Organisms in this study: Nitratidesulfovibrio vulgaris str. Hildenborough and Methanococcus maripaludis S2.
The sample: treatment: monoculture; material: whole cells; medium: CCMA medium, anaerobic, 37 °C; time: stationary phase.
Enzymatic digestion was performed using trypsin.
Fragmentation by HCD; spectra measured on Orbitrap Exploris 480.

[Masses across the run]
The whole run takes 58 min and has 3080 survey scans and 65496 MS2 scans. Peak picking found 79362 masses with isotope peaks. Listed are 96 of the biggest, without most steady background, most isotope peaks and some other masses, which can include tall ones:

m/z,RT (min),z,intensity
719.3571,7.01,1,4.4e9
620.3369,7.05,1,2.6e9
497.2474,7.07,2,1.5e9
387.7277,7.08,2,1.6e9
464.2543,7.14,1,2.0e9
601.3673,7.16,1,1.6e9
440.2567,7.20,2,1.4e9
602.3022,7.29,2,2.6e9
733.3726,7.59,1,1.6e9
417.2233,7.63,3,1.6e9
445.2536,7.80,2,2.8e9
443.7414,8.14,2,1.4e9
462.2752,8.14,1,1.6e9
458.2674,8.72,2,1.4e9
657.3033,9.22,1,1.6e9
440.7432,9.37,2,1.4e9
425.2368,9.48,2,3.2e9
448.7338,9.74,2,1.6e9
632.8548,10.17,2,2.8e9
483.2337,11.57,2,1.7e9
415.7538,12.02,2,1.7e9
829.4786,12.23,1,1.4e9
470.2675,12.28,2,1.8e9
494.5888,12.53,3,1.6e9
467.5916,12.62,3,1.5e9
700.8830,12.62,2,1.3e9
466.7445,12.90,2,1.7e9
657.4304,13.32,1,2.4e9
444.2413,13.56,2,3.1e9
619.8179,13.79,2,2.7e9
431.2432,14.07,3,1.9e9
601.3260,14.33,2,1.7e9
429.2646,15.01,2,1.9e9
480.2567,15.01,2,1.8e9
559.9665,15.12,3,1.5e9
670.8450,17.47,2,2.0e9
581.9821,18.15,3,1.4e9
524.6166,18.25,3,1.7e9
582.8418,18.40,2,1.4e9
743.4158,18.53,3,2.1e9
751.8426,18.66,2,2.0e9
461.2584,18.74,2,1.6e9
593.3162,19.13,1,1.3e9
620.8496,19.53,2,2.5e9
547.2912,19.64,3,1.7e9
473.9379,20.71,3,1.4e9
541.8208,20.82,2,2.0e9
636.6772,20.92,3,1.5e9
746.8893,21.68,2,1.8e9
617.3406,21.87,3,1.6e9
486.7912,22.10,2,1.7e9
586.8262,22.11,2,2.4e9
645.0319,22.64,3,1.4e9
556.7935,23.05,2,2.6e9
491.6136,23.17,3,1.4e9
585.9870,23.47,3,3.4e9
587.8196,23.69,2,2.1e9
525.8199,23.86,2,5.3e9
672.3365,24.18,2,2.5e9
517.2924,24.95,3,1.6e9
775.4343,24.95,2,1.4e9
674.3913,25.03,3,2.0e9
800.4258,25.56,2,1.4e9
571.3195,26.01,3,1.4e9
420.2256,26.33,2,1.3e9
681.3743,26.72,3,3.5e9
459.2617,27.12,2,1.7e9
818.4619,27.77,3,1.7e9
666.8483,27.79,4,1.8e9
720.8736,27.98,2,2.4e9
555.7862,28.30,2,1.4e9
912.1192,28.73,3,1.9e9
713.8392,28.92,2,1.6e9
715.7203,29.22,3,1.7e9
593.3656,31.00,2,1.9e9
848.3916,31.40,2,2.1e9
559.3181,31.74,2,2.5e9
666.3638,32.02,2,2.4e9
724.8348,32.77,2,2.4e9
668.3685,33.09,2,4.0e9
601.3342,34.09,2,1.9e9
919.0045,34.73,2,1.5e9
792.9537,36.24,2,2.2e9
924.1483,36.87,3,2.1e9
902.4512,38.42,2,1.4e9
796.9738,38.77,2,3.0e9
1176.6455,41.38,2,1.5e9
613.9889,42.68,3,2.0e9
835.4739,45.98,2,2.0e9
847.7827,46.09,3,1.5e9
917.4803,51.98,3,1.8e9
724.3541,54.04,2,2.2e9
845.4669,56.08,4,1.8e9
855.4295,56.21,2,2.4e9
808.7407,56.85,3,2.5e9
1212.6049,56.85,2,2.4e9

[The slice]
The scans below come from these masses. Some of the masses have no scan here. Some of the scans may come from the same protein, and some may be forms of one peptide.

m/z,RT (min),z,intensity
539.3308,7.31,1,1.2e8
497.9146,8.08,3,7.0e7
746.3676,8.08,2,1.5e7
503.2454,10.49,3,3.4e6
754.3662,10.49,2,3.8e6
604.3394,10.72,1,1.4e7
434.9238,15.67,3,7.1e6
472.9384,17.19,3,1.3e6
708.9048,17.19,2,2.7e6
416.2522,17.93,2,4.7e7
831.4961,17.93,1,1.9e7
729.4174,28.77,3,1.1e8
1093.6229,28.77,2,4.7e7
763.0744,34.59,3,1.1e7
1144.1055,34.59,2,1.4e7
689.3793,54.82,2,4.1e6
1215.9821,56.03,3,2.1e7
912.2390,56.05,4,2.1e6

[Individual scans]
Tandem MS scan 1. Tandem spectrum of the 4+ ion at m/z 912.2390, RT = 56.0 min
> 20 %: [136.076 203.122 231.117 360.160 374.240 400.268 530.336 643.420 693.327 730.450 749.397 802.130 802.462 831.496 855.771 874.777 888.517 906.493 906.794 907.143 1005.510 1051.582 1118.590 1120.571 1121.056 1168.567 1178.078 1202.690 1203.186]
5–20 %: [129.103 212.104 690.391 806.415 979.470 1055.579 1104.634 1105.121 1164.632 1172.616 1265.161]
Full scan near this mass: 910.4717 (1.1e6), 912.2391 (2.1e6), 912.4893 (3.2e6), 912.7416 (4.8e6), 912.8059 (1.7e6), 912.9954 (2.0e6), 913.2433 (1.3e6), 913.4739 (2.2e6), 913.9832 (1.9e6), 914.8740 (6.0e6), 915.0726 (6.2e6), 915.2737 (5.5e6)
Peak labels: 374.24 is y3 +NIK, 530.34 is y5 +GV, 643.42 is y6 +L, 730.45 is y7 +S, 831.50 is y8 +T, 888.52 is y9 +G, 1051.58 is y10 +Y, 1172.62 is y23²⁺, 231.12 is b2 +MV, 360.16 is b3 +E, 693.33 is b6 +LGY, 806.42 is b7 +I, 1005.51 is b9 +QA, 1118.59 is b10 +I, 129.10 is y1-H2O, 203.12 is a2, 136.08 is Y immonium
Candidate sequences:
* MVELGYIQAILAGNALATHDIESALYGTSLGVNIK [fairly high]

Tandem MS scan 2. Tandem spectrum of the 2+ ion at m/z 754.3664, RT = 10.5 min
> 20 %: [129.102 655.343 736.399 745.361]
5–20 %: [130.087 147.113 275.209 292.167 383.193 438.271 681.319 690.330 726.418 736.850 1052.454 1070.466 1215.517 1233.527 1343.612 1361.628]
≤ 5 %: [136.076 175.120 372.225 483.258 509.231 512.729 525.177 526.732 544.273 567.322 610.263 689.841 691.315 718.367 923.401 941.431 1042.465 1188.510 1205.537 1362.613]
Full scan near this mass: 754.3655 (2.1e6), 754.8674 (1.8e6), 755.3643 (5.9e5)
Peak labels: 147.11 is y1 +K, 275.21 is y2 +K, 438.27 is y3 +Y, 567.32 is y4 +E, 689.84 is y10²⁺, 941.43 is b7, 1070.47 is b8 +E, 1233.53 is b9 +Y, 1361.63 is b10 +K, 681.32 is b10²⁺, 129.10 is y1-H2O, 130.09 is y1-NH3, 525.18 is b4-H2O, 923.40 is b7-H2O, 1052.45 is b8-H2O, 526.73 is b8-H2O²⁺, 1215.52 is b9-H2O, 1343.61 is b10-H2O, 1042.47 is a8, 1205.54 is a9, 745.36 is p-H2O²⁺, 292.17 is int YK, 136.08 is Y immonium
Candidate sequences:
* EM[+15.9949]HEIREEYKK [high]

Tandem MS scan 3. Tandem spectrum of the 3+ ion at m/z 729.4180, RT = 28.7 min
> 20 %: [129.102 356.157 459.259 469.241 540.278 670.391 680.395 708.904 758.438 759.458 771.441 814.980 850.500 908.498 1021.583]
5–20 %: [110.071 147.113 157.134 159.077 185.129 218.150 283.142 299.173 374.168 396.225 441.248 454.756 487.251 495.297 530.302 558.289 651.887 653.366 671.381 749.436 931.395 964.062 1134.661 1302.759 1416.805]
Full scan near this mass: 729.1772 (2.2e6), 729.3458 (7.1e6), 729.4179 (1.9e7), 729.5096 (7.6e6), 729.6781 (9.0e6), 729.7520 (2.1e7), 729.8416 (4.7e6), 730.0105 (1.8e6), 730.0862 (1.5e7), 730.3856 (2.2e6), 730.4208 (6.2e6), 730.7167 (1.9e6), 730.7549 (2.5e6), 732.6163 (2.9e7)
Peak labels: 147.11 is y1 +K, 218.15 is y2 +A, 670.39 is y8, 771.44 is y9 +T, 908.50 is y10 +H, 454.76 is y10²⁺, 1021.58 is y11 +I, 1134.66 is y12 +I, 1302.76 is y14 +PA, 651.89 is y14²⁺, 680.40 is y15²⁺ +G, 1416.81 is y16 +G, 708.90 is y16²⁺, 758.44 is y17²⁺ +V, 814.98 is y18²⁺ +I, 850.50 is y19²⁺ +A, 964.06 is y22²⁺ +GGI, 159.08 is b2 +TG, 374.17 is b5 +TGG, 487.25 is b6 +I, 558.29 is b7 +A, 671.38 is b8 +I, 129.10 is y1-H2O, 749.44 is y17-H2O²⁺, 356.16 is b5-H2O, 469.24 is b6-H2O, 540.28 is b7-H2O, 653.37 is b8-H2O, 459.26 is a6, 157.13 is int IA-CO, 185.13 is int IA, 283.14 is int GGPA, 299.17 is int GGIA, 110.07 is H immonium
Candidate sequences:
* TGTGGIAIVGGPAIIHTGGGPALAK [high]

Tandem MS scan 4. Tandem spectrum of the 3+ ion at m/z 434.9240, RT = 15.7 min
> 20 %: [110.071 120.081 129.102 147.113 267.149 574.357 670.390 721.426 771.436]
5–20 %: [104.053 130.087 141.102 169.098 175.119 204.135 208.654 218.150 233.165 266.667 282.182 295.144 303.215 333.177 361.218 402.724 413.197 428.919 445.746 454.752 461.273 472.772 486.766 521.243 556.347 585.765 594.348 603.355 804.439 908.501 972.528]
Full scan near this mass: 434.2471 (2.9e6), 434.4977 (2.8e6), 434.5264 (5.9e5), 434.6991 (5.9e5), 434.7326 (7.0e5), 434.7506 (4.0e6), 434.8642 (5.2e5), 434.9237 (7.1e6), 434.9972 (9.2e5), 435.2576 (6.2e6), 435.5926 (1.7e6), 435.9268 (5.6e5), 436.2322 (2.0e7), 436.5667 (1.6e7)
Relative to scan 3, the neutral mass is about 883.48 Da lighter. Shared peaks include that scan's y1, y2, y8, y9, y10 and y10²⁺.
Peak labels: 147.11 is y1 +K, 218.15 is y2 +A, 556.35 is y6, 670.39 is y8 +GG, 771.44 is y9 +T, 908.50 is y10 +H, 454.75 is y10²⁺, 603.36 is y13²⁺ +AII, 169.10 is b2 +PA, 282.18 is b3 +I, 266.67 is b5²⁺ +IH, 804.44 is b9, 402.72 is b9²⁺, 972.53 is b11 +PA, 486.77 is b11²⁺, 129.10 is y1-H2O, 130.09 is y1-NH3, 445.75 is y10-H2O²⁺, 594.35 is y13-H2O²⁺, 141.10 is a2, 428.92 is p-H2O³⁺, 110.07 is H immonium
Candidate sequences:
* PAIIHTGGGPALAK [high]

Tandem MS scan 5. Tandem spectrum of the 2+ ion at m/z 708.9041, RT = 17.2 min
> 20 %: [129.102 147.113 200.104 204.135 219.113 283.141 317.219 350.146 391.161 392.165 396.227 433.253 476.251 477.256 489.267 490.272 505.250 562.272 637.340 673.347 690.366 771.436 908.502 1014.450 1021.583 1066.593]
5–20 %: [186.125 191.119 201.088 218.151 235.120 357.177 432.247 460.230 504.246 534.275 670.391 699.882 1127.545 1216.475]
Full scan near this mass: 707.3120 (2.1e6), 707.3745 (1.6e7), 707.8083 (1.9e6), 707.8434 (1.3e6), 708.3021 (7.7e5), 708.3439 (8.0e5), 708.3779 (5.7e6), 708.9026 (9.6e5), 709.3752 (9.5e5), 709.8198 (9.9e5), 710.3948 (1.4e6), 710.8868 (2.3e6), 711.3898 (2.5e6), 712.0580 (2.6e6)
Against scan 4, this peptide measures about 114.04 Da heavier. The peaks in common include scan 4's y1, y2, y8, y9 and y10. Moved by the same mass: that scan's b2 to 283.14 (b4 here), b3 to 396.23 (b5 here).
Peak labels: 147.11 is y1 +K, 218.15 is y2 +A, 670.39 is y8, 771.44 is y9 +T, 908.50 is y10 +H, 1021.58 is y11 +I, 283.14 is b4, 396.23 is b5 +I, 129.10 is y1-H2O
Candidate sequences:
* GGPAIIHTGGGPALAK [fairly high]

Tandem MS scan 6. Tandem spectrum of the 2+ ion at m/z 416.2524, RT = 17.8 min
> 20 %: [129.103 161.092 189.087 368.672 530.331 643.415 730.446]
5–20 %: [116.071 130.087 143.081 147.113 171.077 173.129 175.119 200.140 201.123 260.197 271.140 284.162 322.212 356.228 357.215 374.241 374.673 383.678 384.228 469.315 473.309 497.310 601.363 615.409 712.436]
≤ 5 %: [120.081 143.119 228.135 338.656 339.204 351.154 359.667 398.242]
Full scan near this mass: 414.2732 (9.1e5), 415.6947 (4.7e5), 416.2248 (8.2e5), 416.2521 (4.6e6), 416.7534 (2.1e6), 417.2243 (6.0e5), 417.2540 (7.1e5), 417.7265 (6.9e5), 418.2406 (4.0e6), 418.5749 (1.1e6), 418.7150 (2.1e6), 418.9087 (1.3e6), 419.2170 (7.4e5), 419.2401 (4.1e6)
Compared with scan 1, this peptide measures about 2814.44 Da lighter. The peaks in common include scan 1's y3, y5, y6 and y7.
Peak labels: 147.11 is y1 +K, 260.20 is y2 +I, 374.24 is y3 +N, 473.31 is y4 +V, 530.33 is y5 +G, 643.42 is y6 +L, 322.21 is y6²⁺, 730.45 is y7 +S, 189.09 is b2 +TS, 129.10 is y1-H2O, 130.09 is y1-NH3, 356.23 is y3-H2O, 357.22 is y3-NH3, 712.44 is y7-H2O, 171.08 is b2-H2O, 284.16 is b3-H2O, 161.09 is a2, 173.13 is int SL-CO, 200.14 is int NI-CO, 201.12 is int SL, 228.14 is int NI, 271.14 is int GVN
Candidate sequences:
* TSLGVNIK [high]

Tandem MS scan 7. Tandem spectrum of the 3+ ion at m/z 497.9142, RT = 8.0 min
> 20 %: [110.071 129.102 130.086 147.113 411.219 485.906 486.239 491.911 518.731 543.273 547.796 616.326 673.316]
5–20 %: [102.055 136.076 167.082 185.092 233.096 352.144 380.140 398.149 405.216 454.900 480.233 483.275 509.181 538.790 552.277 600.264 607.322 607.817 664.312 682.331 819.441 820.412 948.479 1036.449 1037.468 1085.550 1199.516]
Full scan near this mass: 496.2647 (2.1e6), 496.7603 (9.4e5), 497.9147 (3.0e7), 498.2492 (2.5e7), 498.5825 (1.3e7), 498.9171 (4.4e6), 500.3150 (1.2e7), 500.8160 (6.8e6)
Peak labels: 147.11 is y1 +K, 483.28 is y7²⁺, 547.80 is y8²⁺ +E, 616.33 is y9²⁺ +H, 411.22 is y9³⁺, 454.90 is y10³⁺ +M, 398.15 is b3 +EMH, 673.32 is b10²⁺, 129.10 is y1-H2O, 130.09 is y1-NH3, 538.79 is y8-H2O²⁺, 607.32 is y9-H2O²⁺, 607.82 is y9-NH3²⁺, 380.14 is b3-H2O, 509.18 is b4-H2O, 1036.45 is b8-H2O, 518.73 is b8-H2O²⁺, 1199.52 is b9-H2O, 600.26 is b9-H2O²⁺, 664.31 is b10-H2O²⁺, 102.06 is a1, 233.10 is a2, 491.91 is p-H2O³⁺, 110.07 is H immonium, 136.08 is Y immonium
Candidate sequences:
* EMHEIREEYKK [fairly high]

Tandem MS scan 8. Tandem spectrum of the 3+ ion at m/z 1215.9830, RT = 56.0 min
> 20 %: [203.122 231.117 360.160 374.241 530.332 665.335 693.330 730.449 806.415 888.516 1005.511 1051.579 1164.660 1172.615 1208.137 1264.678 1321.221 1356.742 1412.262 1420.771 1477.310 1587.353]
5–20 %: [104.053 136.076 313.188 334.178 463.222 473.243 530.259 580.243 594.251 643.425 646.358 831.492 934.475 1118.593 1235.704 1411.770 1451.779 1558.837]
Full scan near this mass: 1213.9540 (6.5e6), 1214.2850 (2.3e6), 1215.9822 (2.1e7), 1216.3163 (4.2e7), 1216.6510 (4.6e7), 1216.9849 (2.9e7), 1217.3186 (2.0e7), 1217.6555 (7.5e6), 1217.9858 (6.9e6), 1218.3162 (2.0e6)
Same neutral mass as scan 1, in a different charge state and at about the same time. Shared peaks include that scan's b10, y3, y5, y7, y8, y9, y10 and y23²⁺.
Peak labels: 374.24 is y3 +NIK, 530.33 is y5 +GV, 730.45 is y7 +SL, 831.49 is y8 +T, 888.52 is y9 +G, 1051.58 is y10 +Y, 1164.66 is y11 +L, 1235.70 is y12 +A, 1451.78 is y14 +ES, 1172.62 is y23²⁺, 1208.14 is y24²⁺ +A, 1264.68 is y25²⁺ +L, 1321.22 is y26²⁺ +I, 1356.74 is y27²⁺ +A, 1420.77 is y28²⁺ +Q, 1477.31 is y29²⁺ +I, 1558.84 is y30²⁺ +Y, 1587.35 is y31²⁺ +G, 231.12 is b2 +MV, 360.16 is b3 +E, 473.24 is b4 +L, 693.33 is b6 +GY, 806.42 is b7 +I, 934.48 is b8 +Q, 1005.51 is b9 +A, 1118.59 is b10 +I, 1411.77 is y28-H2O²⁺, 1412.26 is y28-NH3²⁺, 203.12 is a2, 665.34 is a6, 313.19 is int IQA, 334.18 is int LGY, 463.22 is int ELGY, 104.05 is M immonium, 136.08 is Y immonium
Candidate sequences:
* MVELGYIQAILAGNALATHDIESALYGTSLGVNIK [high]

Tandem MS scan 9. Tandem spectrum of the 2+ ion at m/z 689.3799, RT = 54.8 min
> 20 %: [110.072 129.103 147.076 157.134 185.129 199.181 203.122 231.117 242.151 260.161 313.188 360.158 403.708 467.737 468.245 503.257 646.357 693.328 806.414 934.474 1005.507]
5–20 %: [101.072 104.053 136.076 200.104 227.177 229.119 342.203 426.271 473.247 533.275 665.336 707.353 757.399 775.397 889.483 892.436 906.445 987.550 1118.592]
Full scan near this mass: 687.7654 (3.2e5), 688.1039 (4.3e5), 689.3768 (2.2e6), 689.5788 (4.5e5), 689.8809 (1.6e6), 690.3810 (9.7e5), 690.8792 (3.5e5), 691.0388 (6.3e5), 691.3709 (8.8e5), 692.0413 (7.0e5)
Relative to scan 1, the neutral mass is about 2268.18 Da lighter. Shared peaks include scan 1's b2, b3, b6, b7, b9 and b10.
Peak labels: 147.08 is y2 +AG, 260.16 is y3 +L, 231.12 is b2 +MV, 360.16 is b3 +E, 473.25 is b4 +L, 693.33 is b6 +GY, 806.41 is b7 +I, 934.47 is b8 +Q, 1005.51 is b9 +A, 1118.59 is b10 +I, 242.15 is y3-H2O, 203.12 is a2, 665.34 is a6, 157.13 is int AI-CO, 185.13 is int AI, 199.18 is int IL-CO, 200.10 is int QA, 227.18 is int IL, 229.12 is int VE, 313.19 is int IQA, 342.20 is int VEL, 426.27 is int IQAI, 101.07 is Q immonium, 104.05 is M immonium, 136.08 is Y immonium
Candidate sequences:
* MVELGYIQAILAG [high]

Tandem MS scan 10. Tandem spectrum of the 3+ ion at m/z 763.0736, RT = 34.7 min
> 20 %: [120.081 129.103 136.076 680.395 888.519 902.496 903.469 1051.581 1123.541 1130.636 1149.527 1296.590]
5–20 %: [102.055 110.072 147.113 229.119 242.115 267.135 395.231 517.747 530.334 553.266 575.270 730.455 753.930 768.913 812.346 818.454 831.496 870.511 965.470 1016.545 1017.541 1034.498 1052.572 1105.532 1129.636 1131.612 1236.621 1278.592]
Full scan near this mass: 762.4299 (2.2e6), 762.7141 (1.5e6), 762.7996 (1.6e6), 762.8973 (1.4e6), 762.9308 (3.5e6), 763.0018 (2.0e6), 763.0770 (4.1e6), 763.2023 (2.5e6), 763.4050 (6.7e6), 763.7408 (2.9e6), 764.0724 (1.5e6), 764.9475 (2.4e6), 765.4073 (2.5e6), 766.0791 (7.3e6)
Relative to scan 1, this peptide measures about 1358.73 Da lighter. The peaks in common include scan 1's y5, y7, y8, y9 and y10.
Peak labels: 147.11 is y1 +K, 530.33 is y5, 730.46 is y7 +SL, 831.50 is y8 +T, 888.52 is y9 +G, 1051.58 is y10 +Y, 965.47 is b9, 1123.54 is b11 +SA, 1236.62 is b12 +L, 129.10 is y1-H2O, 870.51 is y9-H2O, 1034.50 is b10-H2O, 517.75 is b10-H2O²⁺, 1105.53 is b11-H2O, 553.27 is b11-H2O²⁺, 102.06 is E immonium, 110.07 is H immonium, 136.08 is Y immonium
Candidate sequences:
* NALATHDIESALYGTSLGVNIK [fairly high]

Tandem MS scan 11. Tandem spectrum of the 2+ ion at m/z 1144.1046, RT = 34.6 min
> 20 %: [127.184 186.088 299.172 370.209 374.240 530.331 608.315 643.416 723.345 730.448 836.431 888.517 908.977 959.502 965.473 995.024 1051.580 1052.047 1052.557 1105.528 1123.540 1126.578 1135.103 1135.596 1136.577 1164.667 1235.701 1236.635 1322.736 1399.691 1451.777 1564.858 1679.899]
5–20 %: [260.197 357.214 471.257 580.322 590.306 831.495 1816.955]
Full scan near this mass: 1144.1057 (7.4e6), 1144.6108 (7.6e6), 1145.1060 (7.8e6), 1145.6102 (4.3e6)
The same neutral mass as scan 10, at another charge and at about the same time. Recurring here: scan 10's b9, b11, b12, y5, y7, y8, y9 and y10.
Peak labels: 260.20 is y2 +IK, 374.24 is y3 +N, 530.33 is y5 +GV, 643.42 is y6 +L, 730.45 is y7 +S, 831.50 is y8 +T, 888.52 is y9 +G, 1051.58 is y10 +Y, 1164.67 is y11 +L, 1235.70 is y12 +A, 1322.74 is y13 +S, 1451.78 is y14 +E, 1564.86 is y15 +I, 1679.90 is y16 +D, 1816.96 is y17 +H, 908.98 is y17²⁺, 959.50 is y18²⁺ +T, 995.02 is y19²⁺ +A, 186.09 is b2 +NA, 299.17 is b3 +L, 370.21 is b4 +A, 471.26 is b5 +T, 608.32 is b6 +H, 723.35 is b7 +D, 836.43 is b8 +I, 965.47 is b9 +E, 1123.54 is b11 +SA, 1236.64 is b12 +L, 1399.69 is b13 +Y, 357.21 is y3-NH3, 590.31 is b6-H2O, 1105.53 is b11-H2O, 580.32 is a6, 1135.10 is p-H2O²⁺, 1135.60 is p-NH3²⁺
Candidate sequences:
* NALATHDIESALYGTSLGVNIK [high]

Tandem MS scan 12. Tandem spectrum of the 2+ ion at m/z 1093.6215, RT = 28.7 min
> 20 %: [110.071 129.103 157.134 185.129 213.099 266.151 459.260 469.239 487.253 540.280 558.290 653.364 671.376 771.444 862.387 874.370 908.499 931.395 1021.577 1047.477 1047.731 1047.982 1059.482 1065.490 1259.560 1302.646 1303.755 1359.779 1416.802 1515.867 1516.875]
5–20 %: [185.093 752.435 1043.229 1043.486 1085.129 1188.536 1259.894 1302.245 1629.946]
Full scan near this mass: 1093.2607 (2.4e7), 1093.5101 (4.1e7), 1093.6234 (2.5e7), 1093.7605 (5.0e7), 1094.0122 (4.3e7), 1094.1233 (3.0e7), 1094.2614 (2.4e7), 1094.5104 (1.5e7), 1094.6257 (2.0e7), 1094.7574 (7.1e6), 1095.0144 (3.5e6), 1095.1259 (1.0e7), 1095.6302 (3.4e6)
Same neutral mass as scan 3, at another charge and at about the same time. The peaks in common include scan 3's b6, b7, b8, y9, y10, y11 and y16.
Peak labels: 771.44 is y9, 908.50 is y10 +H, 1021.58 is y11 +I, 1359.78 is y15, 1416.80 is y16 +G, 1515.87 is y17 +V, 487.25 is b6, 558.29 is b7 +A, 671.38 is b8 +I, 129.10 is y1-H2O, 469.24 is b6-H2O, 540.28 is b7-H2O, 653.36 is b8-H2O, 752.44 is b9-H2O, 459.26 is a6, 157.13 is int IA-CO, 185.13 is int IA, 110.07 is H immonium, 1516.88 is y17 13C
Candidate sequences:
* TGTGGIAIVGGPAIIHTGGGPALAK [fairly high]

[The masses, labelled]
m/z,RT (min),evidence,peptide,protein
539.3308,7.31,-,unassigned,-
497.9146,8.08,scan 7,EMHEIREEYKK,MMP1218
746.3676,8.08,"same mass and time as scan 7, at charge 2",EMHEIREEYKK,MMP1218
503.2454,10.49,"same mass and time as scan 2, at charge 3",EM[+15.9949]HEIREEYKK,MMP1218
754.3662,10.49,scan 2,EM[+15.9949]HEIREEYKK,MMP1218
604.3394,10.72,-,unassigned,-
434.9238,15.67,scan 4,PAIIHTGGGPALAK,MMP1218
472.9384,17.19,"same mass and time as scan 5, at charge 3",GGPAIIHTGGGPALAK,MMP1218
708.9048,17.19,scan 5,GGPAIIHTGGGPALAK,MMP1218
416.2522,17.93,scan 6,TSLGVNIK,MMP1218
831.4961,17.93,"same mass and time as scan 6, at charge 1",TSLGVNIK,MMP1218
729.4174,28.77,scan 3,TGTGGIAIVGGPAIIHTGGGPALAK,MMP1218
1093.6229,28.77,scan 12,TGTGGIAIVGGPAIIHTGGGPALAK,MMP1218
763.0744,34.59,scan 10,NALATHDIESALYGTSLGVNIK,MMP1218
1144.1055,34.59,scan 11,NALATHDIESALYGTSLGVNIK,MMP1218
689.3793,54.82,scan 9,MVELGYIQAILAG,MMP1218
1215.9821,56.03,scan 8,MVELGYIQAILAGNALATHDIESALYGTSLGVNIK,MMP1218
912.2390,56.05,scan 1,MVELGYIQAILAGNALATHDIESALYGTSLGVNIK,MMP1218

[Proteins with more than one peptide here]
- Scans 1, 2, 3, 4, 5, 6, 7, 8, 9, 10, 11 and 12: 8 peptides of Ornithine cyclodeaminase (MMP1218, Q6LXX7). These scans cover residues 192-262 of its 415 residues.